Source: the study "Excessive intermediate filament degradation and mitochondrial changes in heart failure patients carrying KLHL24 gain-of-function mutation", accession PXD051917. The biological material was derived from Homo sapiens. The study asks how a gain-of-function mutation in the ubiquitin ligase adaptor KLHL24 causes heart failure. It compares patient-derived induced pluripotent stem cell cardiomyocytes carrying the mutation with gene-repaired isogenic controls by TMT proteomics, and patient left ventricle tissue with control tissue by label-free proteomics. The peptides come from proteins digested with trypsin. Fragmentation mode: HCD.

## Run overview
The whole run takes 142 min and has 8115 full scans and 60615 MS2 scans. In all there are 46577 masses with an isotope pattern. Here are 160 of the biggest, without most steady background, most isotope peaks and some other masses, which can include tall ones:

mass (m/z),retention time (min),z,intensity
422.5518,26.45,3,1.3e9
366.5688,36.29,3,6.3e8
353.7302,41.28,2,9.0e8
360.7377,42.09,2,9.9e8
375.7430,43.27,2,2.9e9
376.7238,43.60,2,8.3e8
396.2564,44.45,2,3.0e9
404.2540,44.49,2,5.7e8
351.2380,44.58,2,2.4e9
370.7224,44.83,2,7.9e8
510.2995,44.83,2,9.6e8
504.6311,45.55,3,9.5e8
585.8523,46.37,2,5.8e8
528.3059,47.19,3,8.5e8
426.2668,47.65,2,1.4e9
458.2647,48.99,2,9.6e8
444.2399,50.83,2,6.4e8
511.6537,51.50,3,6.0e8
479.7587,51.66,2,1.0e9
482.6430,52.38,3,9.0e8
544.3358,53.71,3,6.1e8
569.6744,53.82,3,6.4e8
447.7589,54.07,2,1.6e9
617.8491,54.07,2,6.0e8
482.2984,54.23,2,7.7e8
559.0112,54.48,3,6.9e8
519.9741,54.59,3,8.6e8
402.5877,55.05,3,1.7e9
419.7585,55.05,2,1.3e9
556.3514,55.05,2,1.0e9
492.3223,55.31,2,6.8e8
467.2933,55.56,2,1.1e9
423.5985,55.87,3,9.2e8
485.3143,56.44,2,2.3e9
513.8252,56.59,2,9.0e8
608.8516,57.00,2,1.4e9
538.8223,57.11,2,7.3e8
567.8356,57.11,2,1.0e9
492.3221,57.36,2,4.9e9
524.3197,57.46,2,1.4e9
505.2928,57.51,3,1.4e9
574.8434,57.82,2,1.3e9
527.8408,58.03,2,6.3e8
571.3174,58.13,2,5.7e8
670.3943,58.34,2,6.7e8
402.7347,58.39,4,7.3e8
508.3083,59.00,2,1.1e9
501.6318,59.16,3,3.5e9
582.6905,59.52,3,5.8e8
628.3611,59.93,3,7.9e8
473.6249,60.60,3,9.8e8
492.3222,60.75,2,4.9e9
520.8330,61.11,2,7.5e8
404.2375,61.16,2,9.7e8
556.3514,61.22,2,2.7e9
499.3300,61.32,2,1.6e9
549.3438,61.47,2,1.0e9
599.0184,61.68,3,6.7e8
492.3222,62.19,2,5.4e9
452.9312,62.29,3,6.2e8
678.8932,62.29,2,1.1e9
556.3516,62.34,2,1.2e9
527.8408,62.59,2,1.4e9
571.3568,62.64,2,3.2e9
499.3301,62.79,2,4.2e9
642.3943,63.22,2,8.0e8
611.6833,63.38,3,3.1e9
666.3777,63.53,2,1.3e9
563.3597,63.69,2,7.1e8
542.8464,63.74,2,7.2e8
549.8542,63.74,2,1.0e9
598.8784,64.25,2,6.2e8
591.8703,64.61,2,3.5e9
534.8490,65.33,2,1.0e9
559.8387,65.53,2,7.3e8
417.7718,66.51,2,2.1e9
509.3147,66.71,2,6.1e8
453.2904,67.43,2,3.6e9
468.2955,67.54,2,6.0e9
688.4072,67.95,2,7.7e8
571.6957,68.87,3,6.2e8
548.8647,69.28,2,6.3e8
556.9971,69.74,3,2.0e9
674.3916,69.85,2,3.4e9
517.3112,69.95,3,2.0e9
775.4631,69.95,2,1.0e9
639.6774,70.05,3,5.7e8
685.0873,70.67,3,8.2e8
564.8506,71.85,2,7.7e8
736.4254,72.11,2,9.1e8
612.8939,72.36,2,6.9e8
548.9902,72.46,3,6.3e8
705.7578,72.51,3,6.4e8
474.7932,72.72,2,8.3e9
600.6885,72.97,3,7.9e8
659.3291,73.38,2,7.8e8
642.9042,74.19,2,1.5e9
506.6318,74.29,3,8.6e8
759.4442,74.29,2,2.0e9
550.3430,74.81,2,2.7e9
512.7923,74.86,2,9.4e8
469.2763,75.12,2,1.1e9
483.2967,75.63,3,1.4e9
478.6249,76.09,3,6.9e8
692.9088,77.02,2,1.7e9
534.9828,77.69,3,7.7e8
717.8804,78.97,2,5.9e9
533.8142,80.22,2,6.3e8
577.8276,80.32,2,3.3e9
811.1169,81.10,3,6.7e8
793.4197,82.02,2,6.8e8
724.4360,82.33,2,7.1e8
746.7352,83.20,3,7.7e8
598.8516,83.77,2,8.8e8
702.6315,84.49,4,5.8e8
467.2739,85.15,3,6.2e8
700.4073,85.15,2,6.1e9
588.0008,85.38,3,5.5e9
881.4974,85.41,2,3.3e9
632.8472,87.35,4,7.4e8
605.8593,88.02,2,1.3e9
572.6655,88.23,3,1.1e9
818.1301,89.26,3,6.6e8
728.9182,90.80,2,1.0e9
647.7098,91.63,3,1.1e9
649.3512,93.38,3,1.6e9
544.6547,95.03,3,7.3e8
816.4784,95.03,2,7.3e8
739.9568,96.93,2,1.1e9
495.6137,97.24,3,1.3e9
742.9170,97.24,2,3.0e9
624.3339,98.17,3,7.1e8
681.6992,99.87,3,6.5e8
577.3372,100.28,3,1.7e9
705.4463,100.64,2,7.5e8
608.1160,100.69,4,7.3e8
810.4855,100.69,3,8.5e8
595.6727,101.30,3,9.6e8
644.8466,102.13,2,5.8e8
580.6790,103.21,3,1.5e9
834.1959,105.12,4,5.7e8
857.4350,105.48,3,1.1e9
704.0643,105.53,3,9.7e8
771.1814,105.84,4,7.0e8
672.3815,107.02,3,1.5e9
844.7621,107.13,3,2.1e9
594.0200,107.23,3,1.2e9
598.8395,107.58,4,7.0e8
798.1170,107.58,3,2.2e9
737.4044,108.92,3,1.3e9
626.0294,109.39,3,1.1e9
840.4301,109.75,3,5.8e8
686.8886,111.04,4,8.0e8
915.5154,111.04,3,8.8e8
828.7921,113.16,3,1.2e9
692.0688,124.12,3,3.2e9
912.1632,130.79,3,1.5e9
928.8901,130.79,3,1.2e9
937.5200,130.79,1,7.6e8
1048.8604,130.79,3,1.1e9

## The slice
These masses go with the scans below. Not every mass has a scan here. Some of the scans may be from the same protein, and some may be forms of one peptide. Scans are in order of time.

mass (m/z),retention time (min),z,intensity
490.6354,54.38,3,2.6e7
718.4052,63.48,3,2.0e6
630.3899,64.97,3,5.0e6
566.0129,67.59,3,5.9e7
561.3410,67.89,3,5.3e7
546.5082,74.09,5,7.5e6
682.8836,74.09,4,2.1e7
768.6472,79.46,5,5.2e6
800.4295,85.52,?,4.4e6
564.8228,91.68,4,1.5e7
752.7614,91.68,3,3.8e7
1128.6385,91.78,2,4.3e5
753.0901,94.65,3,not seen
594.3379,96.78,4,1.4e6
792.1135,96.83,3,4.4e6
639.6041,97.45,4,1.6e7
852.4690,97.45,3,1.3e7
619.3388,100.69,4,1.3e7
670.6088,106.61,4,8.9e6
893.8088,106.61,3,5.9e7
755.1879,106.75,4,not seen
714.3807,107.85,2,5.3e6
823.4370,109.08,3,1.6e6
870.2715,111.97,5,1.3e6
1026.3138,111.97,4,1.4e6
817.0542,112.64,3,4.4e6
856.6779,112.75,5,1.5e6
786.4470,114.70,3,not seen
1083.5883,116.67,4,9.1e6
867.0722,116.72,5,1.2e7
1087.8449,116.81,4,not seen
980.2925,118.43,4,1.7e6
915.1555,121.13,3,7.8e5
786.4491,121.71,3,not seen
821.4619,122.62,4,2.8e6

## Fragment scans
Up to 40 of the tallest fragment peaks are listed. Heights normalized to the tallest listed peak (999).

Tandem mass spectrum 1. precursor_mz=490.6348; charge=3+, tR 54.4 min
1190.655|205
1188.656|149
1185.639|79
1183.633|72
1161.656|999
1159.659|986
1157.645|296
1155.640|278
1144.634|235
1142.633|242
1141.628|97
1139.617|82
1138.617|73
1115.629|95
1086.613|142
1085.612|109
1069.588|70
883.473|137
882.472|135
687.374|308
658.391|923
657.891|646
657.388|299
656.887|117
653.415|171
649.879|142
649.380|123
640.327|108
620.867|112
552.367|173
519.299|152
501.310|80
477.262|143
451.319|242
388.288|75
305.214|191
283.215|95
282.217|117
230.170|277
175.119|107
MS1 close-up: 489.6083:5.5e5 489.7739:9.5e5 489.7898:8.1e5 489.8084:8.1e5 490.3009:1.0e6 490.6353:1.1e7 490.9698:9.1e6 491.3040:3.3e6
Ions assigned: 451.319: y1, 552.367: y2, 653.415: y3, 501.310: b2-17, 687.374: b4-17, 305.214: whole tag
Shortlist:
1. [TMTpro]-GREGITTK[TMTpro]	probable, 90%

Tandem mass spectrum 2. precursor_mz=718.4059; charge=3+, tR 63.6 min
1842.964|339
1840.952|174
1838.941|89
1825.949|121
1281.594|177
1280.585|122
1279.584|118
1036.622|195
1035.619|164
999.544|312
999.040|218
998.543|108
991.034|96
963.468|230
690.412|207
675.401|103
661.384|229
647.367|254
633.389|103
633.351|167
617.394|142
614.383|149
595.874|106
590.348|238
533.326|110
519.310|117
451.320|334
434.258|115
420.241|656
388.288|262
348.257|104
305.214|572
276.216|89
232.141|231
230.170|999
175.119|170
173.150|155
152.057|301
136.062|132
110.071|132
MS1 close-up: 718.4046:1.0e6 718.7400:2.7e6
Ions assigned: 451.320: y1, 614.383: y2, 595.874: y5^2, 420.241: b1, 519.310: b2, 633.351: b3, 963.468: b6, 305.214: whole tag
Shortlist:
1. [TMTpro]-DVNSQDSGK[TMTpro]YK[TMTpro]	secure, 99%

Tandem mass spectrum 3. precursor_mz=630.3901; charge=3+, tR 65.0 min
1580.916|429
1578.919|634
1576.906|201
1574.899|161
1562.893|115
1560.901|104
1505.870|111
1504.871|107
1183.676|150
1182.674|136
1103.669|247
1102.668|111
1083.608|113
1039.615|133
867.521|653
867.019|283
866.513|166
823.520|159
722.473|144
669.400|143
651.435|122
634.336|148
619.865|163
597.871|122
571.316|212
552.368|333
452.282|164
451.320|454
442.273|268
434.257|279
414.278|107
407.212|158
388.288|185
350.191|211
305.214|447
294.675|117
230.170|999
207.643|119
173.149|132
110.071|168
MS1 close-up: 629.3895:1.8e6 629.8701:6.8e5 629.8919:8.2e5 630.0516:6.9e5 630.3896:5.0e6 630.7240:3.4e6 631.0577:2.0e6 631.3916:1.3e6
Ions assigned: 451.320: y1, 552.368: y2, 651.435: y3, 722.473: y4, 823.520: y5, 434.257: b1, 634.336: b3, 619.865: b6^2, 669.400: b7^2, 305.214: whole tag
Shortlist:
1. [TMTpro]-EAEK[TMTpro]TAVTK[TMTpro]	secure, 99%

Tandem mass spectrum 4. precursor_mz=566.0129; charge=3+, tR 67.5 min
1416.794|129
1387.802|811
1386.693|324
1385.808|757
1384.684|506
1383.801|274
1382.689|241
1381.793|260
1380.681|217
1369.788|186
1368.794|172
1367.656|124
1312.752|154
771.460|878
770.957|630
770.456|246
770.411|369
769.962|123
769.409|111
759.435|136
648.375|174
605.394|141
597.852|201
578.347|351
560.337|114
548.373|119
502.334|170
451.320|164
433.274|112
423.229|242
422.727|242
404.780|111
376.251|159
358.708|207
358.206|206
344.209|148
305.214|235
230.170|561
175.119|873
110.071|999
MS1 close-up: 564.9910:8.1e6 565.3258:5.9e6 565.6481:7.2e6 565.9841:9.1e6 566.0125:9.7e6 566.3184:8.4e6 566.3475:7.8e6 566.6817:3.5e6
Ions assigned: 175.119: y1, 502.334: y4, 759.435: y6, 376.251: b1, 404.780: b2^2, 597.852: b5^2, 648.375: b6^2, 560.337: precursor-17^3, 305.214: whole tag
Shortlist:
1. [TMTpro]-AK[TMTpro]EQETILR	secure, 99%

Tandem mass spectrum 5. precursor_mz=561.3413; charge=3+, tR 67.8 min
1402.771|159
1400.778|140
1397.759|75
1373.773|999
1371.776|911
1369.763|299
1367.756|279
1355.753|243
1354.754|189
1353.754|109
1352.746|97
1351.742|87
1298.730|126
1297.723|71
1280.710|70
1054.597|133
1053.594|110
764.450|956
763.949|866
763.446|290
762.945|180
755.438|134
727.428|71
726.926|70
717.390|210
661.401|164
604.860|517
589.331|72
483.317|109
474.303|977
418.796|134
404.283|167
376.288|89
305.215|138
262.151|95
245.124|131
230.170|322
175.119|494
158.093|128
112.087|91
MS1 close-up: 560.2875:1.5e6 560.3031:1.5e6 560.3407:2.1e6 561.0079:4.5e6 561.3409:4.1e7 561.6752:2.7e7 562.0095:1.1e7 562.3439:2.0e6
Ions assigned: 175.119: y1, 262.151: y2, 474.303: y4, 589.331: y5, 717.390: y6, 404.283: b1, 418.796: b2^2, 483.317: b3^2, 604.860: b5^2, 661.401: b6^2, 158.093: y1-17, 245.124: y2-17, 376.288: a1, 112.087: R-17 immonium, 305.215: whole tag
Shortlist:
1. [TMTpro]-VK[TMTpro]EQDLVSR	secure, 99%

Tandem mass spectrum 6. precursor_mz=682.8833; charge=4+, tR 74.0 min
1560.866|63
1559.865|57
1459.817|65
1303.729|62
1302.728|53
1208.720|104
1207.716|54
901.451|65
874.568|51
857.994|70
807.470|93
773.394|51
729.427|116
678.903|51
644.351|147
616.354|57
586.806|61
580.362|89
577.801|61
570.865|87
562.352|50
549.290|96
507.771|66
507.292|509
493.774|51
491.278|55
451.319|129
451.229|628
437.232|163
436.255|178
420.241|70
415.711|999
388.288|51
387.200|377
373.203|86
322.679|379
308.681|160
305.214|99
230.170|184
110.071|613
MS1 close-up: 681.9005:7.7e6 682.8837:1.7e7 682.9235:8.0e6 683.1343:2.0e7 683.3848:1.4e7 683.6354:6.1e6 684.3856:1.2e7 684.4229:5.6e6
Ions assigned: 451.319: y1, 580.362: y2, 570.865: y4^2, 678.903: y6^2, 729.427: y7^2, 807.470: y9^2, 857.994: y10^2, 436.255: b1, 507.292: b2, 644.351: b3, 322.679: b3^2, 773.394: b4, 387.200: b4^2, 415.711: b5^2, 901.451: b6, 451.229: b6^2, 507.771: b7^2, 586.806: b9^2, 562.352: y2-18, 549.290: b8-18^2, 577.801: b9-18^2, 616.354: a3, 110.071: H immonium, 305.214: whole tag
Shortlist:
1. [TMTpro]-MAHEGALTGVTTDQK[TMTpro]EK[TMTpro]	secure, 99%

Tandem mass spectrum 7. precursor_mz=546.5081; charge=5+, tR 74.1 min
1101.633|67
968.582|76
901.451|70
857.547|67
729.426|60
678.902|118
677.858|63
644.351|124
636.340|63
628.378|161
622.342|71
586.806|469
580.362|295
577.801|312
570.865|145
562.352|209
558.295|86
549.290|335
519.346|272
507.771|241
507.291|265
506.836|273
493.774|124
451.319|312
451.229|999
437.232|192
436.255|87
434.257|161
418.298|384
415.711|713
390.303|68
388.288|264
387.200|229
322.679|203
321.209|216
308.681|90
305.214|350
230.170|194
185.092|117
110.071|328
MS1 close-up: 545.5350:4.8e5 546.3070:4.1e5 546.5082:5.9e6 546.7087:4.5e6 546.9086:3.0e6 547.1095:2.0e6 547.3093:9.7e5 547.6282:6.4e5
Same neutral mass as scan 6, at another charge and at about the same time. Recurring here: that scan's b6^2, b7^2, b9^2, y1, y2, y4^2, y6^2 and y7^2.
Ions assigned: 451.319: y1, 580.362: y2, 506.836: y3^2, 570.865: y4^2, 628.378: y5^2, 678.902: y6^2, 729.426: y7^2, 436.255: b1, 507.291: b2, 644.351: b3, 322.679: b3^2, 387.200: b4^2, 415.711: b5^2, 901.451: b6, 451.229: b6^2, 507.771: b7^2, 558.295: b8^2, 586.806: b9^2, 636.340: b10^2, 562.352: y2-18, 549.290: b8-18^2, 577.801: b9-18^2, 677.858: b11-18^2, 110.071: H immonium, 305.214: whole tag
Shortlist:
1. [TMTpro]-MAHEGALTGVTTDQK[TMTpro]EK[TMTpro]	secure, 99%

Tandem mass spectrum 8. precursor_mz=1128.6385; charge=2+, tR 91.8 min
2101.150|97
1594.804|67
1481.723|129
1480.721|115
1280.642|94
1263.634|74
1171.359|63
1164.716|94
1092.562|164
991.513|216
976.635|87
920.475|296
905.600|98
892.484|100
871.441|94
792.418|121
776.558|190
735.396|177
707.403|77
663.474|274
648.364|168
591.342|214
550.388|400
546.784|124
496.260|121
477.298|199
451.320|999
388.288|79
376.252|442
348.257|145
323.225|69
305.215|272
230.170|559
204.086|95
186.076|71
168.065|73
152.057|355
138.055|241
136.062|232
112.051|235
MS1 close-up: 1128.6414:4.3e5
Ions assigned: 451.320: y1, 550.388: y2, 663.474: y3, 776.558: y4, 905.600: y5, 976.635: y6, 1164.716: y8, 376.252: b1, 477.298: b2, 591.342: b3, 648.364: b4, 735.396: b5, 792.418: b6, 920.475: b7, 991.513: b8, 1092.562: b9, 1280.642: b11, 1480.721: b13, 348.257: a1, 707.403: a5, 892.484: a7, 305.215: whole tag, 1481.723: b13 isotope
Shortlist:
1. [TMTpro]-ATNGSGQATSTAELLVK[TMTpro]	secure, 99%

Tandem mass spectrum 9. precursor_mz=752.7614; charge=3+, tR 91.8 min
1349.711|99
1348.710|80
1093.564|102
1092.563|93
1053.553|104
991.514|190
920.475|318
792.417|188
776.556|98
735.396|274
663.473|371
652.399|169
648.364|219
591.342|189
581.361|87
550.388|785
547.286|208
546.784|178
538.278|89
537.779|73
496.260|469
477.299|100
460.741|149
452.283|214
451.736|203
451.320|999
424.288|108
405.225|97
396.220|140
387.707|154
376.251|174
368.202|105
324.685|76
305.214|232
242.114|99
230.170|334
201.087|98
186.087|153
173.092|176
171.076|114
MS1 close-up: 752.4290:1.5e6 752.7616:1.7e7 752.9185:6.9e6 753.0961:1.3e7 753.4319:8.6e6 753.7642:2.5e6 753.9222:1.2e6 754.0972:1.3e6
Same neutral mass as scan 8, at another charge and at about the same time. The peaks in common include that scan's b6, b7, b8, b9, y1, y2, y3 and y4.
Ions assigned: 451.320: y1, 550.388: y2, 663.473: y3, 776.556: y4, 376.251: b1, 477.299: b2, 591.342: b3, 648.364: b4, 735.396: b5, 792.417: b6, 920.475: b7, 991.514: b8, 1092.563: b9, 173.092: int(AT), 186.087: int(GQ), 201.087: int(AE), 305.214: whole tag, 1093.564: b9 isotope
Shortlist:
1. [TMTpro]-ATNGSGQATSTAELLVK[TMTpro]	secure, 99%

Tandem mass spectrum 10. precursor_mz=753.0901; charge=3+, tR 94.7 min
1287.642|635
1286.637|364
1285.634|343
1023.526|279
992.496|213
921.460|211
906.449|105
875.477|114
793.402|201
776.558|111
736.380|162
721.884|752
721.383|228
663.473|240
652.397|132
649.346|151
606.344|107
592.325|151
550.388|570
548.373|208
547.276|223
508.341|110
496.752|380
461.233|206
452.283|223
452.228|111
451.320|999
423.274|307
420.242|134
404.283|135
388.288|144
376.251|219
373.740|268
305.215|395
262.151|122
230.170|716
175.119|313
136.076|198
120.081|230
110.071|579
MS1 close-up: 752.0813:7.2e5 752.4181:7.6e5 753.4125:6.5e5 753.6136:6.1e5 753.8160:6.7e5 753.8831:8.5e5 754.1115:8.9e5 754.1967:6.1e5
Compared with scan 8, this peptide measures about 0.99 Da heavier. Recurring here: scan 8's b1, y1, y2, y3 and y4. Shifted by that mass: that scan's b3 to 592.325, b4 to 649.346, b5 to 736.380, b6 to 793.402, b7 to 921.460.
Ions assigned: 451.320: y1, 550.388: y2, 663.473: y3, 776.558: y4, 376.251: b1, 592.325: b3, 649.346: b4, 736.380: b5, 793.402: b6, 921.460: b7, 992.496: b8, 305.215: whole tag
Shortlist:
1. [TMTpro]-ATN[Deamidated]GSGQATSTAELLVK[TMTpro]	secure, 98%

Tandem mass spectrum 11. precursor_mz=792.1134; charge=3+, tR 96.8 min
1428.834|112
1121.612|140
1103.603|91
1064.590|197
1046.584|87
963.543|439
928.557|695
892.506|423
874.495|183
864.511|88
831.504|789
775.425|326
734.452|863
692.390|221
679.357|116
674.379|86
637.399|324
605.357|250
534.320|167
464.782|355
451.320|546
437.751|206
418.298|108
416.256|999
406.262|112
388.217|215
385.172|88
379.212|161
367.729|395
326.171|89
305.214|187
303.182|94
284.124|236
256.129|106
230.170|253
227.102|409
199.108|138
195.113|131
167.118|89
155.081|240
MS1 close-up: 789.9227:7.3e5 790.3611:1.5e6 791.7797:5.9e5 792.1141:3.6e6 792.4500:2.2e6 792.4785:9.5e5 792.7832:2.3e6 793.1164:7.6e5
Ions assigned: 451.320: y1, 637.399: y2, 734.452: y3, 367.729: y3^2, 831.504: y4, 416.256: y4^2, 928.557: y5, 464.782: y5^2, 406.262: b1, 534.320: b2, 605.357: b3, 692.390: b4, 892.506: b6, 963.543: b7, 1064.590: b8, 1121.612: b9, 674.379: b4-18, 775.425: b5-18, 874.495: b6-18, 1046.584: b8-18, 1103.603: b9-18, 864.511: a6, 155.081: int(GP), 167.118: int(PP-28), 195.113: int(PP), 199.108: int(PE-28), 227.102: int(PE), 256.129: int(TGP), 284.124: int(GPE), 326.171: int(PEV), 385.172: int(TGPE), 305.214: whole tag
Shortlist:
1. [TMTpro]-TQASTVATGPEVPPPWK[TMTpro]	secure, 99%

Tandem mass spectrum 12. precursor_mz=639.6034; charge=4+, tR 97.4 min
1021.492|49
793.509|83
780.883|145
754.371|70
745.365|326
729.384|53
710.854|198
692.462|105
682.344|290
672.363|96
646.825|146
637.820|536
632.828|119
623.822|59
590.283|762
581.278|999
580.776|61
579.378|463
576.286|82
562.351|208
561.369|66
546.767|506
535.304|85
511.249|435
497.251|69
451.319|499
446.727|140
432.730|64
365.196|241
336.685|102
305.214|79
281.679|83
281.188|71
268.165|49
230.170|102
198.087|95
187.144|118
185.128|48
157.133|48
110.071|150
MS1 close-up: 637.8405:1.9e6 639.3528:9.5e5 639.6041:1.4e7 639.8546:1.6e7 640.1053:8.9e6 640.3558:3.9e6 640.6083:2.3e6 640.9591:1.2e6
Ions assigned: 451.319: y1, 579.378: y2, 692.462: y3, 793.509: y4, 535.304: b2, 672.363: b3, 336.685: b3^2, 729.384: b4, 365.196: b4^2, 446.727: b5^2, 1021.492: b6, 511.249: b6^2, 546.767: b7^2, 590.283: b8^2, 646.825: b9^2, 682.344: b10^2, 710.854: b11^2, 754.371: b12^2, 561.369: y2-18, 562.351: y2-17, 281.679: y2-17^2, 581.278: b8-18^2, 637.820: b9-18^2, 745.365: b12-18^2, 780.883: b13-18^2, 157.133: int(IA-28), 185.128: int(IA), 110.071: H immonium, 305.214: whole tag
Shortlist:
1. [TMTpro]-TEHGYEASIAGSAIATLQK[TMTpro]	secure, 99%

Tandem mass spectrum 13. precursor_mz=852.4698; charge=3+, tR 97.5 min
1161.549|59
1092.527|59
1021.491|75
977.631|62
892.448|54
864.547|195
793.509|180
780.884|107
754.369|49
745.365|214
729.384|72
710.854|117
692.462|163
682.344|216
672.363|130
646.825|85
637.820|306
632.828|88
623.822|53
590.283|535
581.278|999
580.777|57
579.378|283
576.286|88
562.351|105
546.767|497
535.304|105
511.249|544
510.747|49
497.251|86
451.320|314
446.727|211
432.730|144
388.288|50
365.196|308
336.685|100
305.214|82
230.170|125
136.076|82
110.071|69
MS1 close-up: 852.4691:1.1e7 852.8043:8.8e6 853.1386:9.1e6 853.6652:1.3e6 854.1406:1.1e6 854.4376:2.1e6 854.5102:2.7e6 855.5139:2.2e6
Same neutral mass as scan 12, at another charge and at about the same time. Shared peaks include that scan's b9^2, b10^2, b11^2, b12^2, y1, y2, y3 and y4.
Ions assigned: 451.320: y1, 579.378: y2, 692.462: y3, 793.509: y4, 864.547: y5, 977.631: y6, 535.304: b2, 672.363: b3, 336.685: b3^2, 729.384: b4, 365.196: b4^2, 892.448: b5, 446.727: b5^2, 1021.491: b6, 511.249: b6^2, 1092.527: b7, 546.767: b7^2, 590.283: b8^2, 646.825: b9^2, 682.344: b10^2, 710.854: b11^2, 754.369: b12^2, 562.351: y2-17, 1161.549: b8-18, 581.278: b8-18^2, 637.820: b9-18^2, 745.365: b12-18^2, 780.884: b13-18^2, 110.071: H immonium, 136.076: Y immonium, 305.214: whole tag
Shortlist:
1. [TMTpro]-TEHGYEASIAGSAIATLQK[TMTpro]	secure, 99%

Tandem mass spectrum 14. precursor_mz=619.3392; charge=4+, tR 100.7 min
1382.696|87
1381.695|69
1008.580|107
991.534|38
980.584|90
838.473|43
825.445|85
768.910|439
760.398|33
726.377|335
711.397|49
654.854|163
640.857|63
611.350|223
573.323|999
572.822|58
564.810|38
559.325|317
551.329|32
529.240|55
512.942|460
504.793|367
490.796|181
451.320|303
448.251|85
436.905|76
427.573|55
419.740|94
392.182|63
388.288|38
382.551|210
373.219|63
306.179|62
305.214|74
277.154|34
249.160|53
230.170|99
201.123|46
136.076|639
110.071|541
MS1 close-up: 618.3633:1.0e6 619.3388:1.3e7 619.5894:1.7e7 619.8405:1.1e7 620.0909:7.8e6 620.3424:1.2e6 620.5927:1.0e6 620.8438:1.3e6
Ions assigned: 451.320: y1, 611.350: y2, 306.179: y2^2, 726.377: y3, 825.445: y4, 838.473: b4, 419.740: b4^2, 448.251: b5^2, 1008.580: b6, 504.793: b6^2, 573.323: b7^2, 382.551: b7^3, 654.854: b8^2, 436.905: b8^3, 711.397: b9^2, 768.910: b10^2, 512.942: b10^3, 564.810: b7-17^2, 760.398: b10-17^2, 980.584: a6, 249.160: int(YL-28), 277.154: int(YL), 392.182: int(YLD), 529.240: int(HYLD), 110.071: H immonium, 136.076: Y immonium, 305.214: whole tag
Shortlist:
1. [TMTpro]-VRYDGIHYLDIVDC[Carbamidomethyl]K[TMTpro]	secure, 99%

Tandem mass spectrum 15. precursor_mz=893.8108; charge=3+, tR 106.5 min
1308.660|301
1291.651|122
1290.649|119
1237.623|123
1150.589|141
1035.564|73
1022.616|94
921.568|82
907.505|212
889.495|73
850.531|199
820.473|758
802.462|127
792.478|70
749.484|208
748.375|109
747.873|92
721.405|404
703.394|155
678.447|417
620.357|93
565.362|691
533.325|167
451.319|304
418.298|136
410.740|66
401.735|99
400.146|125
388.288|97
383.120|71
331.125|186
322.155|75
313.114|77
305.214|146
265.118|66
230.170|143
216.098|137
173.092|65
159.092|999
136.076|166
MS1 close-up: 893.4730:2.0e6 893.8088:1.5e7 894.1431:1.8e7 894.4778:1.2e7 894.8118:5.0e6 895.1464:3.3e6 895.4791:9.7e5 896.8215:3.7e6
Ions assigned: 451.319: y1, 565.362: y2, 678.447: y3, 749.484: y4, 850.531: y5, 921.568: y6, 1022.616: y7, 418.298: b1, 533.325: b2, 620.357: b3, 721.405: b4, 820.473: b5, 907.505: b6, 1035.564: b7, 1150.589: b8, 1237.623: b9, 1308.660: b10, 703.394: b4-18, 802.462: b5-18, 889.495: b6-18, 1290.649: b10-18, 792.478: a5, 173.092: int(TA), 216.098: int(SQ), 265.118: int(YT), 313.114: int(SQD-18), 331.125: int(SQD), 136.076: Y immonium, 159.092: W immonium, 305.214: whole tag, 1291.651: b10-18 isotope
Shortlist:
1. [TMTpro]-IDSTVSQDSAWYTATAINK[TMTpro]	secure, 99%

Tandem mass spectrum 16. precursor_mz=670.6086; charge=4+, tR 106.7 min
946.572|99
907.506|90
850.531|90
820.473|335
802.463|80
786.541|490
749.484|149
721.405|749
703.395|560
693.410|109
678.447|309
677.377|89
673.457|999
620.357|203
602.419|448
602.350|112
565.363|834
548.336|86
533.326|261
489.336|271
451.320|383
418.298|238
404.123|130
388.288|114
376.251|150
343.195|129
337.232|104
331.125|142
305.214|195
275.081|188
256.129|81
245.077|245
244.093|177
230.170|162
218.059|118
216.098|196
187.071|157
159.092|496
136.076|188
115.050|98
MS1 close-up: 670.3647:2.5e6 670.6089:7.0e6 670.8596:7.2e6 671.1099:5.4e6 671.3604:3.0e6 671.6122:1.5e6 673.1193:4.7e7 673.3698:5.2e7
Same neutral mass as scan 15, in a different charge state and at about the same time. Recurring here: that scan's b4, b5, b6, y1, y2, y3, y4 and y5.
Ions assigned: 451.320: y1, 565.363: y2, 678.447: y3, 749.484: y4, 850.531: y5, 418.298: b1, 533.326: b2, 620.357: b3, 721.405: b4, 820.473: b5, 907.506: b6, 548.336: y2-17, 677.377: y9-18^2, 602.350: b3-18, 703.395: b4-18, 802.463: b5-18, 693.410: a4, 216.098: int(SQ), 244.093: int(QD), 331.125: int(SQD), 136.076: Y immonium, 159.092: W immonium, 305.214: whole tag
Shortlist:
1. [TMTpro]-IDSTVSQDSAWYTATAINK[TMTpro]	secure, 99%

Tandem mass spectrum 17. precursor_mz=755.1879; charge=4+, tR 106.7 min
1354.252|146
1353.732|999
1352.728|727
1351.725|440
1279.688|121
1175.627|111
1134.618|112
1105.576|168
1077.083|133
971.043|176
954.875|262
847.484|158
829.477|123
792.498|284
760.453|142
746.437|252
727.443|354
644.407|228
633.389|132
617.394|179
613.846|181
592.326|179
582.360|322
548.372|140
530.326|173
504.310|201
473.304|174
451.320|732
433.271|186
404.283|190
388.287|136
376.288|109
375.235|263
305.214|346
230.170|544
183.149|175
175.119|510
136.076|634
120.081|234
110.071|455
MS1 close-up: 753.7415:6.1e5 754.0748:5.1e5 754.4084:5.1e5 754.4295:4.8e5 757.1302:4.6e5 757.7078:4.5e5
Ions assigned: 175.119: y1, 613.846: y11^2, 971.043: y17^2, 1077.083: y19^2, 433.271: b1, 473.304: b3-17^2, 530.326: b4-18^2, 136.076: Y immonium, 305.214: whole tag
Shortlist:
1. [TMTpro]-QK[TMTpro]PDIVLYPEPVRVLEGETAR	probable, 90%

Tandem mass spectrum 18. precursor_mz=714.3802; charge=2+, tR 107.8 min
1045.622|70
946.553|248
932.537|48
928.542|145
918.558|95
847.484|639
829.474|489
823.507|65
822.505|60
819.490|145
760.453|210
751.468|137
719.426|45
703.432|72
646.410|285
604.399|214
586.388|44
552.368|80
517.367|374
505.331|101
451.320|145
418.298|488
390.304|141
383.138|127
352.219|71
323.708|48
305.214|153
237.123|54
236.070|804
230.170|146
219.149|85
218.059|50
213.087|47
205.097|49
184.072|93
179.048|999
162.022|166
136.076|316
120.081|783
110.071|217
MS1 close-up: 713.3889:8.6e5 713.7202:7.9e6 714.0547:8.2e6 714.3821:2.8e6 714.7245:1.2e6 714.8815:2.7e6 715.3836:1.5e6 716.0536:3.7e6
Ions assigned: 179.048: y1, 236.070: y2, 383.138: y3, 418.298: b1, 517.367: b2, 646.410: b3, 703.432: b4, 760.453: b5, 847.484: b6, 946.553: b7, 1045.622: b8, 218.059: y2-18, 829.474: b6-18, 928.542: b7-18, 390.304: a1, 819.490: a6, 918.558: a7, 205.097: int(FG), 120.081: F immonium, 305.214: whole tag
Shortlist:
1. [TMTpro]-LVEGGSVVFGC[Carbamidomethyl]	secure, 99%

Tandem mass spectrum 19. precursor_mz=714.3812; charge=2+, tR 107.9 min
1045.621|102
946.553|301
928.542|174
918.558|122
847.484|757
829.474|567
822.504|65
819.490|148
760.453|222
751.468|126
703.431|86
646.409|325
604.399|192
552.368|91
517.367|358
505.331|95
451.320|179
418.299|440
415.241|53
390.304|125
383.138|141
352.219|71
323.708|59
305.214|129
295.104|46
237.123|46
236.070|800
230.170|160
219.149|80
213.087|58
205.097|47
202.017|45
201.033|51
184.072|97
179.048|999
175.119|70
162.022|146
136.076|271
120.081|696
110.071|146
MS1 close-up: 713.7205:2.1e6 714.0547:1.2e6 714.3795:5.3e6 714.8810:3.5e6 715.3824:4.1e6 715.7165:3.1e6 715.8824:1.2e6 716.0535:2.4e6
Same precursor as scan 18 and at about the same time. The peaks in common include that scan's b4, b5, b6, b7, b8, y1, y2 and y3.
Ions assigned: 179.048: y1, 236.070: y2, 383.138: y3, 418.299: b1, 517.367: b2, 646.409: b3, 703.431: b4, 760.453: b5, 847.484: b6, 946.553: b7, 1045.621: b8, 829.474: b6-18, 928.542: b7-18, 390.304: a1, 819.490: a6, 918.558: a7, 205.097: int(FG), 120.081: F immonium, 305.214: whole tag
Shortlist:
1. [TMTpro]-LVEGGSVVFGC[Carbamidomethyl]	secure, 99%

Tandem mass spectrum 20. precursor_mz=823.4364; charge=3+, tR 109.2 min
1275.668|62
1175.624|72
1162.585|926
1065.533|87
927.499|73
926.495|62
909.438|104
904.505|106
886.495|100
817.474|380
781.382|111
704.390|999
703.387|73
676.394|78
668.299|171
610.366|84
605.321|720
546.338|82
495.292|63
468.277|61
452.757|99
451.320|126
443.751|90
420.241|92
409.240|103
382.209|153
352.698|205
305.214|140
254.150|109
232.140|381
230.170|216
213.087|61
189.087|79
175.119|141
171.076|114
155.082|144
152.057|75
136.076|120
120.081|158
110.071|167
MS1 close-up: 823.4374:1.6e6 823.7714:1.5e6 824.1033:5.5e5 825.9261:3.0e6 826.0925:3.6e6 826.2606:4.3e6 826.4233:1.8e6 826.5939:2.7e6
Ions assigned: 175.119: y1, 232.140: y2, 668.299: y6, 781.382: y7, 909.438: y8, 1065.533: y10, 1162.585: y11, 1275.668: y12, 420.241: b1, 605.321: b3, 704.390: b4, 817.474: b5, 904.505: b6, 886.495: b6-18, 1175.624: b9-18, 676.394: a4, 155.082: int(PG), 171.076: int(ST-18), 189.087: int(ST), 254.150: int(PGV), 382.209: int(PGVQ), 495.292: int(PGVQI), 120.081: F immonium, 305.214: whole tag
Shortlist:
1. [TMTpro]-DGQVISTSTLPGVQISFSDGR	secure, 99%

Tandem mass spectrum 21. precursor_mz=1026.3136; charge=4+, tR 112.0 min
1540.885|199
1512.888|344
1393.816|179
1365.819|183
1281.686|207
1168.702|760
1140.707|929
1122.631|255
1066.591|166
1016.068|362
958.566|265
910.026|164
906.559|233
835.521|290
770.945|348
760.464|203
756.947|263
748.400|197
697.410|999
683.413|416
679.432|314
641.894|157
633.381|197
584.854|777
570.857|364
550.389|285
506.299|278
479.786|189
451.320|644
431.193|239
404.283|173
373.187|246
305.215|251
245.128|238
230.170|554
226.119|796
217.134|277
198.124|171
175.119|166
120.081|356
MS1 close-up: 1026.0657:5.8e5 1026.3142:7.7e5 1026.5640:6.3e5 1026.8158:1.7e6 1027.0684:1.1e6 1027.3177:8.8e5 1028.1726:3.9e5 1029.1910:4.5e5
Ions assigned: 451.320: y1, 550.389: y2, 679.432: y3, 835.521: y5, 906.559: y6, 1122.631: y8, 910.026: y11^2, 1016.068: y13^2, 1066.591: y14^2, 1281.686: y18^2, 404.283: b1, 760.464: b4, 958.566: b6, 479.786: b6^2, 1168.702: b8, 584.854: b8^2, 633.381: b9^2, 1393.816: b10, 697.410: b10^2, 1540.885: b11, 770.945: b11^2, 1140.707: a8, 1365.819: a10, 1512.888: a11, 198.124: int(PQ-28), 217.134: int(FP-28), 226.119: int(PQ), 245.128: int(FP), 373.187: int(PQF), 431.193: int(PFAD), 506.299: int(PTPLP), 120.081: F immonium, 305.215: whole tag
Shortlist:
1. [TMTpro]-VRAEPTPLPQFPFADTPDTYK[TMTpro]SEAGVEVK[TMTpro]	secure, 99%

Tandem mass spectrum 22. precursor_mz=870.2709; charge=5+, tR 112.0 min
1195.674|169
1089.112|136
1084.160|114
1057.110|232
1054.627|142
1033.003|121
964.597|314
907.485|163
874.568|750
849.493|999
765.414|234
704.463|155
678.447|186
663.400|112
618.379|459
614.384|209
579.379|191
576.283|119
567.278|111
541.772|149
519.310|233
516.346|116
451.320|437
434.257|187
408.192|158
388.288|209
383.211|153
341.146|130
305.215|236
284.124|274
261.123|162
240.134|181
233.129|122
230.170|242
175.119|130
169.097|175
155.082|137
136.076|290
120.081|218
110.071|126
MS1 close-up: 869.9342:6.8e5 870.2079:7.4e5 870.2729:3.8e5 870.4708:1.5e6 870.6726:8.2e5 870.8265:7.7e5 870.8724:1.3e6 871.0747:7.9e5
Ions assigned: 451.320: y1, 579.379: y2, 678.447: y3, 874.568: y5, 704.463: y7^2, 964.597: y11^2, 1084.160: y14^2, 519.310: b2, 618.379: b3, 765.414: b4, 240.134: int(PAA), 284.124: int(PGE), 341.146: int(GPGE), 408.192: int(PYF), 1054.627: int(PYFITK[TMTpro]), 120.081: F immonium, 136.076: Y immonium, 305.215: whole tag
Shortlist:
1. [TMTpro]-DVVM[Oxidation]TDTSLTEEQAGPGEPAAPYFITK[TMTpro]PVVQK[TMTpro]	probable, 90%

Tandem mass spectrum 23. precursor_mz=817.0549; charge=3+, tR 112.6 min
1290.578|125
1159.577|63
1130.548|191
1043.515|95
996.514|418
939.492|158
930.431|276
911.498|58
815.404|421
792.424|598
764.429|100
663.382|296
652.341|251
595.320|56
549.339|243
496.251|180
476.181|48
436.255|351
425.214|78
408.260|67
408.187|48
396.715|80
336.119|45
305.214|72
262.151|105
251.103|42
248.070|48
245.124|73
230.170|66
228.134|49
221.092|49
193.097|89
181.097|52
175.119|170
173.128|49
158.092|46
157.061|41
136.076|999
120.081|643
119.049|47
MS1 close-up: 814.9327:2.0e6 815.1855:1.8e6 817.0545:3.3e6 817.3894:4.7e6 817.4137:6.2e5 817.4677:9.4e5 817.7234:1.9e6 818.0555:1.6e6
Ions assigned: 175.119: y1, 262.151: y2, 425.214: y3, 496.251: y4, 595.320: y5, 652.341: y6, 815.404: y7, 930.431: y8, 1043.515: y9, 1130.548: y10, 1290.578: y11, 436.255: b1, 549.339: b2, 663.382: b3, 792.424: b4, 939.492: b5, 996.514: b6, 1159.577: b7, 158.092: y1-17, 245.124: y2-17, 408.187: y3-17, 408.260: a1, 764.429: a4, 911.498: a5, 193.097: int(GY-28), 221.092: int(GY), 228.134: int(IN), 248.070: int(C[Carbamidomethyl]S), 251.103: int(YS), 336.119: int(DYG), 476.181: int(C[Carbamidomethyl]SLD), 120.081: F immonium, 136.076: Y immonium, 305.214: whole tag
Shortlist:
1. [TMTpro]-MINEFGYC[Carbamidomethyl]SLDYGVAYSR	secure, 99%

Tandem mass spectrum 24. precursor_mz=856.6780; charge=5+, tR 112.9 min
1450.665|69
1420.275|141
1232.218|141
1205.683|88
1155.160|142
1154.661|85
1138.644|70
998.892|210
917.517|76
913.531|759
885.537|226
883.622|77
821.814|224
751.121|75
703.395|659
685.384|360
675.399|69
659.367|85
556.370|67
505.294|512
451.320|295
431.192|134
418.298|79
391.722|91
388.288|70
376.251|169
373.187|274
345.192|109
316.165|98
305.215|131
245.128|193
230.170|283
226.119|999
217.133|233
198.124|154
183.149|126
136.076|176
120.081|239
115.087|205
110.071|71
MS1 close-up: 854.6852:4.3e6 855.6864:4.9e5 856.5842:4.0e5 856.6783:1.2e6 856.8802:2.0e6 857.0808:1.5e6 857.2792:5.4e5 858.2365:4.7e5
Ions assigned: 451.320: y1, 883.622: y2, 556.370: y4^2, 751.121: y12^3, 1232.218: y14^2, 821.814: y14^3, 917.517: y17^3, 998.892: y19^3, 376.251: b1, 505.294: b2, 703.395: b4, 913.531: b6, 1138.644: b8, 685.384: b4-18, 675.399: a4, 885.537: a6, 198.124: int(PQ-28), 217.133: int(FP-28), 226.119: int(PQ), 245.128: int(FP), 316.165: int(PFA), 373.187: int(PQF), 431.192: int(PFAD), 120.081: F immonium, 136.076: Y immonium, 305.215: whole tag
Shortlist:
1. [TMTpro]-AEPTPLPQFPFADTPDTYK[TMTpro]SEAGVEVK[TMTpro]K[TMTpro]	probable, 90%

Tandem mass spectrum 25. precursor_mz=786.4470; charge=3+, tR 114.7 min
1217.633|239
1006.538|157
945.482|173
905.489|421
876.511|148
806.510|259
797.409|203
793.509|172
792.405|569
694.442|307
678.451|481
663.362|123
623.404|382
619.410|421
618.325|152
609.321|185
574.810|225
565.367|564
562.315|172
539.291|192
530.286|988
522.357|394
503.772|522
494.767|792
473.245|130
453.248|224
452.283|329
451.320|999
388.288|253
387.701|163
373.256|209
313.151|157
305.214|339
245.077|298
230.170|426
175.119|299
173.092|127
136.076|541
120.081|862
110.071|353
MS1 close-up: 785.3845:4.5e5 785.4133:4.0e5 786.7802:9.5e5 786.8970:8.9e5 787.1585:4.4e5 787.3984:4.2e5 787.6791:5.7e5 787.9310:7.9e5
Ions assigned: 451.320: y1, 522.357: y2, 623.404: y3, 694.442: y4, 793.509: y5, 562.315: b2, 663.362: b3, 792.405: b4, 905.489: b5, 1006.538: b6, 1217.633: b9-18, 305.214: whole tag
Shortlist:
1. [TMTpro]-QETEITAASMVVVATAK[TMTpro]	secure, 99%

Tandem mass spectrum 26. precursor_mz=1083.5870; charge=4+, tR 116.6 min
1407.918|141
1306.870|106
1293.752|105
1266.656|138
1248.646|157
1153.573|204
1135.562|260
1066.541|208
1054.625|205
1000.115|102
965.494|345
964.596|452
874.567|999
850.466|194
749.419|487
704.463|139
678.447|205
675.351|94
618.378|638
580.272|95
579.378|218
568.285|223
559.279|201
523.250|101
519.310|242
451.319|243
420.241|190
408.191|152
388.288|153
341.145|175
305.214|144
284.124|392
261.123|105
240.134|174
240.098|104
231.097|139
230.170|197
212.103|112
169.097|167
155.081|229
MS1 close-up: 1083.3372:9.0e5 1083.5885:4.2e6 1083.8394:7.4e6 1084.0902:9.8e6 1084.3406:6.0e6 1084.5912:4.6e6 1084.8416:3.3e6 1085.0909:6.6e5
Against scan 22, the neutral mass is about 16.00 Da lighter. Shared peaks include that scan's b2, b3, y1, y2, y3, y5, y7^2 and y11^2. Moved by the same mass: scan 22's b4 to 749.419.
Ions assigned: 451.319: y1, 579.378: y2, 678.447: y3, 874.567: y5, 1306.870: y6, 1407.918: y7, 704.463: y7^2, 964.596: y11^2, 1000.115: y12^2, 420.241: b1, 519.310: b2, 618.378: b3, 749.419: b4, 850.466: b5, 965.494: b6, 1066.541: b7, 1153.573: b8, 1266.656: b9, 1135.562: b8-18, 1248.646: b9-18, 155.081: int(GP), 169.097: int(PA), 212.103: int(GPG), 231.097: int(TE), 240.134: int(PAA), 261.123: int(PY), 284.124: int(PGE), 341.145: int(GPGE), 408.191: int(PYF), 523.250: int(PGEPAA), 1054.625: int(PYFITK[TMTpro]), 305.214: whole tag
Shortlist:
1. [TMTpro]-DVVMTDTSLTEEQAGPGEPAAPYFITK[TMTpro]PVVQK[TMTpro]	secure, 99%

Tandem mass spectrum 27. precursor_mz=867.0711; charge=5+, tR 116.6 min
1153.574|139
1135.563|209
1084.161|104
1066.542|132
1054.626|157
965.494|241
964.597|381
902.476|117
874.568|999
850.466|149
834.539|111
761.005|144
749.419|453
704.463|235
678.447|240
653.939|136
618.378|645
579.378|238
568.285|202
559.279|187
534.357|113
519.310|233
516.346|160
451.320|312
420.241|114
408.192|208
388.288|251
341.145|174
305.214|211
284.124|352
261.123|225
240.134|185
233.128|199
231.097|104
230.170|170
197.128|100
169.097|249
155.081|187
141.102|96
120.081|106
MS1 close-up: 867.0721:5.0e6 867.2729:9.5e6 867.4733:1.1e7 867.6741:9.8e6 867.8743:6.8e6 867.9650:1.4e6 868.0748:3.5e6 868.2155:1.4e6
The same neutral mass as scan 26, in a different charge state and at about the same time. Shared peaks include that scan's b7, b8, y1, y2, y3, y5, y7^2 and y11^2.
Ions assigned: 451.320: y1, 579.378: y2, 678.447: y3, 874.568: y5, 653.939: y6^2, 704.463: y7^2, 761.005: y8^2, 834.539: y9^2, 964.597: y11^2, 1084.161: y14^2, 420.241: b1, 519.310: b2, 618.378: b3, 749.419: b4, 850.466: b5, 965.494: b6, 1066.542: b7, 1153.574: b8, 1135.563: b8-18, 141.102: int(PA-28), 155.081: int(GP), 169.097: int(PA), 197.128: int(PV), 231.097: int(TE), 233.128: int(PY-28), 240.134: int(PAA), 261.123: int(PY), 284.124: int(PGE), 341.145: int(GPGE), 408.192: int(PYF), 516.346: int(TK[TMTpro]-18), 534.357: int(TK[TMTpro]), 1054.626: int(PYFITK[TMTpro]), 120.081: F immonium, 305.214: whole tag
Shortlist:
1. [TMTpro]-DVVMTDTSLTEEQAGPGEPAAPYFITK[TMTpro]PVVQK[TMTpro]	secure, 99%

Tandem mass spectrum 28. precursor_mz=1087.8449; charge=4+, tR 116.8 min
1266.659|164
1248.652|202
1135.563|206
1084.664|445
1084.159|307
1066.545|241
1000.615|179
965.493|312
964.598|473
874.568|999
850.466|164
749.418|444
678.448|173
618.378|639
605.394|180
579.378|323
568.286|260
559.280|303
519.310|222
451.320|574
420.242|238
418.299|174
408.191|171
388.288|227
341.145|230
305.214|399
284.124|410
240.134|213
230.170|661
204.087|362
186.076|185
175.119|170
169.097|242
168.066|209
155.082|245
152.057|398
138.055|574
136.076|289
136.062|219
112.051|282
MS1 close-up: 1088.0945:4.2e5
Ions assigned: 451.320: y1, 579.378: y2, 678.448: y3, 874.568: y5, 964.598: y11^2, 1084.159: y14^2, 420.242: b1, 519.310: b2, 618.378: b3, 749.418: b4, 850.466: b5, 965.493: b6, 1066.545: b7, 1266.659: b9, 1135.563: b8-18, 1248.652: b9-18, 169.097: int(PA), 240.134: int(PAA), 284.124: int(GEP), 408.191: int(PYF), 136.076: Y immonium, 305.214: whole tag, 1084.664: y14^2 isotope
Shortlist:
1. [TMTpro]-DVVMTDTSLTEEQAGP[Oxidation]GEPAAPYFITK[TMTpro]PVVQK[TMTpro] via the M+1 peak	probable, 90%

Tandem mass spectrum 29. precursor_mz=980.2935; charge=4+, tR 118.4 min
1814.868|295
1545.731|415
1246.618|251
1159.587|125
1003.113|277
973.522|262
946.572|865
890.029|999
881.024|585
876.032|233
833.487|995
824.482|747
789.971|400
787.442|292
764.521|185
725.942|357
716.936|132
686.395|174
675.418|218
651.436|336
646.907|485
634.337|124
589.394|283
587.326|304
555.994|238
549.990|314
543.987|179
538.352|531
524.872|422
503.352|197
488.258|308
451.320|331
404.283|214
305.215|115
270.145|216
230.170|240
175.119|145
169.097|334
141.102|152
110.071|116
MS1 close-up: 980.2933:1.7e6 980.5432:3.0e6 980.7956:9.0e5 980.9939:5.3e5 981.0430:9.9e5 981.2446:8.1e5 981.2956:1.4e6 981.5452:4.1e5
Ions assigned: 175.119: y1, 488.258: y4, 587.326: y5, 686.395: y6, 787.442: y7, 973.522: y8, 1159.587: y10, 1246.618: y11, 1545.731: y14, 1814.868: y17, 404.283: b1, 503.352: b2, 524.872: b4^2, 589.394: b5^2, 646.907: b6^2, 675.418: b7^2, 725.942: b8^2, 789.971: b9^2, 833.487: b10^2, 890.029: b11^2, 946.572: b12^2, 1003.113: b13^2, 716.936: b8-18^2, 824.482: b10-18^2, 881.024: b11-18^2, 141.102: int(PA-28), 169.097: int(PA), 270.145: int(PAT), 305.215: whole tag
Shortlist:
1. [TMTpro]-VVIK[TMTpro]EDGTQSLIIVPATPSDSGEWTVVAQNR	secure, 99%

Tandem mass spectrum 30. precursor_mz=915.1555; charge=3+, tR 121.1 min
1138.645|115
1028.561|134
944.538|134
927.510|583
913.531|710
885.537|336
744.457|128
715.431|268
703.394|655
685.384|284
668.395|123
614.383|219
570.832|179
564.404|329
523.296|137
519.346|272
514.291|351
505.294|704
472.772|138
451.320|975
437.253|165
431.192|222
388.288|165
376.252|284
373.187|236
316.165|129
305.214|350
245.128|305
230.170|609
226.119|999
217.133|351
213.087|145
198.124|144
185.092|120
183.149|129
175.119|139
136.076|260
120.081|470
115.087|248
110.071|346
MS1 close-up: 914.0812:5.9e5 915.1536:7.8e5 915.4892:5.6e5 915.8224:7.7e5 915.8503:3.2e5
Relative to scan 24, this peptide measures about 1535.91 Da lighter. The peaks in common include scan 24's b1, b2, b4, b6, b8 and y1.
Ions assigned: 451.320: y1, 614.383: y2, 715.431: y3, 927.510: y5, 1028.561: y6, 376.252: b1, 505.294: b2, 703.394: b4, 913.531: b6, 1138.645: b8, 685.384: b4-18, 885.537: a6, 185.092: int(PD-28), 198.124: int(PQ-28), 213.087: int(PD), 217.133: int(FP-28), 226.119: int(PQ), 245.128: int(FP), 316.165: int(PFA), 373.187: int(PQF), 431.192: int(PFAD), 120.081: F immonium, 136.076: Y immonium, 305.214: whole tag
Shortlist:
1. [TMTpro]-AEPTPLPQFPFADTPDTYK[TMTpro]	secure, 99%

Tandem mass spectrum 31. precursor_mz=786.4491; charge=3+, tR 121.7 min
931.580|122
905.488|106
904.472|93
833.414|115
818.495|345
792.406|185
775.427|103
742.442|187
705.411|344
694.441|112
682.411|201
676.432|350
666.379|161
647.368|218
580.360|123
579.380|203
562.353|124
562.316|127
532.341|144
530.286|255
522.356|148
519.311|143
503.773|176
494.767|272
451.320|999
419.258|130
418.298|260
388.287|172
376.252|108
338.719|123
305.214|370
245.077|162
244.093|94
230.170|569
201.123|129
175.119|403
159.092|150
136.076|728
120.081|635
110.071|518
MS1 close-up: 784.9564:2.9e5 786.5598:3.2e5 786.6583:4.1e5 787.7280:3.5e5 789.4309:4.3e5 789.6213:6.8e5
Same precursor as scan 25, but 7 min later. The peaks in common include that scan's b2, b4, b5, y1, y2 and y4.
Ions assigned: 451.320: y1, 522.356: y2, 694.441: y4, 562.316: b2, 792.406: b4, 905.488: b5, 676.432: y4-18, 338.719: y4-18^2, 305.214: whole tag
Shortlist:
1. [TMTpro]-QETEITAASMVVVATAK[TMTpro]	probable, 90%

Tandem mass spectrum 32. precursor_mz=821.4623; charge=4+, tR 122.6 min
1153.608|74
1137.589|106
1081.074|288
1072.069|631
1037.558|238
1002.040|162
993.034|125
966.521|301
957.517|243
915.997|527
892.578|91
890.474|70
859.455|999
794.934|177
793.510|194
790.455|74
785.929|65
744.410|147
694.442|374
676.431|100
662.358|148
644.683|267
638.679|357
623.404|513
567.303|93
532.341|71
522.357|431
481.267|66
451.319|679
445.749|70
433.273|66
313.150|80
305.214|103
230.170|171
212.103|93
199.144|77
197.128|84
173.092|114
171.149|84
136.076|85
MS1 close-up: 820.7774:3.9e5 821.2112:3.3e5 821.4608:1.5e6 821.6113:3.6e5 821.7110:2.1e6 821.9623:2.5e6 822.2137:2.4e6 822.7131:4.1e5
Relative to scan 31, this peptide measures about 925.49 Da heavier. The peaks in common include scan 31's y1, y2 and y4.
Ions assigned: 451.319: y1, 522.357: y2, 623.404: y3, 694.442: y4, 793.510: y5, 892.578: y6, 433.273: b1, 532.341: b2, 744.410: b10^2, 794.934: b11^2, 859.455: b12^2, 915.997: b13^2, 966.521: b14^2, 1002.040: b15^2, 1037.558: b16^2, 1081.074: b17^2, 676.431: y4-18, 785.929: b11-18^2, 957.517: b14-18^2, 993.034: b15-18^2, 1072.069: b17-18^2, 1137.589: b18-18^2, 171.149: int(VV-28), 173.092: int(TA), 199.144: int(VV), 305.214: whole tag
Shortlist:
1. [TMTpro]-QVTQEAIRQETEITAASMVVVATAK[TMTpro]	secure, 99%

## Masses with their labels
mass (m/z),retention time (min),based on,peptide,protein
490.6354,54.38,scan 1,[TMTpro]-GREGITTK[TMTpro],TTN
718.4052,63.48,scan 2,[TMTpro]-DVNSQDSGK[TMTpro]YK[TMTpro],a variant or close relative of TTN
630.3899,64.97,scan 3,[TMTpro]-EAEK[TMTpro]TAVTK[TMTpro],TTN
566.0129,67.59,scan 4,[TMTpro]-AK[TMTpro]EQETILR,TTN
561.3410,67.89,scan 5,[TMTpro]-VK[TMTpro]EQDLVSR,TTN
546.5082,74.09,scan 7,[TMTpro]-MAHEGALTGVTTDQK[TMTpro]EK[TMTpro],TTN
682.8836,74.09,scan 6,[TMTpro]-MAHEGALTGVTTDQK[TMTpro]EK[TMTpro],TTN
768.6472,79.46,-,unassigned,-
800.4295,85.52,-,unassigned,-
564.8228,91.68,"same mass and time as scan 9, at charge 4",[TMTpro]-ATNGSGQATSTAELLVK[TMTpro],TTN
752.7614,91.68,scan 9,[TMTpro]-ATNGSGQATSTAELLVK[TMTpro],TTN
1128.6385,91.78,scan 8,[TMTpro]-ATNGSGQATSTAELLVK[TMTpro],TTN
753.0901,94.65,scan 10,[TMTpro]-ATN[Deamidated]GSGQATSTAELLVK[TMTpro],TTN
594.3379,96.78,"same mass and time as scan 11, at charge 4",[TMTpro]-TQASTVATGPEVPPPWK[TMTpro],TTN
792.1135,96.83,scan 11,[TMTpro]-TQASTVATGPEVPPPWK[TMTpro],TTN
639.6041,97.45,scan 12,[TMTpro]-TEHGYEASIAGSAIATLQK[TMTpro],TTN
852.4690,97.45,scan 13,[TMTpro]-TEHGYEASIAGSAIATLQK[TMTpro],TTN
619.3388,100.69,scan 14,[TMTpro]-VRYDGIHYLDIVDC[Carbamidomethyl]K[TMTpro],TTN
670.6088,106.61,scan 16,[TMTpro]-IDSTVSQDSAWYTATAINK[TMTpro],TTN
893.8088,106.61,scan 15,[TMTpro]-IDSTVSQDSAWYTATAINK[TMTpro],TTN
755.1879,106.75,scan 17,[TMTpro]-QK[TMTpro]PDIVLYPEPVRVLEGETAR,TTN
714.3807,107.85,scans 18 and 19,[TMTpro]-LVEGGSVVFGC[Carbamidomethyl],TTN
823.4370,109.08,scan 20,[TMTpro]-DGQVISTSTLPGVQISFSDGR,TTN
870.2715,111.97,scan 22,[TMTpro]-DVVM[Oxidation]TDTSLTEEQAGPGEPAAPYFITK[TMTpro]PVVQK[TMTpro],TTN
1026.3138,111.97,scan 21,[TMTpro]-VRAEPTPLPQFPFADTPDTYK[TMTpro]SEAGVEVK[TMTpro],TTN
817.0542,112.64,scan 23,[TMTpro]-MINEFGYC[Carbamidomethyl]SLDYGVAYSR,TTN
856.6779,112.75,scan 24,[TMTpro]-AEPTPLPQFPFADTPDTYK[TMTpro]SEAGVEVK[TMTpro]K[TMTpro],TTN
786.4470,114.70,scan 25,[TMTpro]-QETEITAASMVVVATAK[TMTpro],TTN
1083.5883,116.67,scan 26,[TMTpro]-DVVMTDTSLTEEQAGPGEPAAPYFITK[TMTpro]PVVQK[TMTpro],TTN
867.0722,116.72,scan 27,[TMTpro]-DVVMTDTSLTEEQAGPGEPAAPYFITK[TMTpro]PVVQK[TMTpro],TTN
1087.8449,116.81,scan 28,[TMTpro]-DVVMTDTSLTEEQAGP[Oxidation]GEPAAPYFITK[TMTpro]PVVQK[TMTpro] via the M+1 peak,TTN
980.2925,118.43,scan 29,[TMTpro]-VVIK[TMTpro]EDGTQSLIIVPATPSDSGEWTVVAQNR,TTN
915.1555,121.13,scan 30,[TMTpro]-AEPTPLPQFPFADTPDTYK[TMTpro],TTN
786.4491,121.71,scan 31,[TMTpro]-QETEITAASMVVVATAK[TMTpro],TTN
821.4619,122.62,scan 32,[TMTpro]-QVTQEAIRQETEITAASMVVVATAK[TMTpro],TTN

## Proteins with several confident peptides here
- Scans 1, 2, 3, 4, 5, 6, 7, 8, 9, 10, 11, 12, 13, 14, 15, 16, 17, 18, 19, 20, 21, 22, 23, 24, 25, 26, 27, 28, 29, 30, 31 and 32: 22 peptides of Titin (TTN, Q8WZ42) or of its close relatives.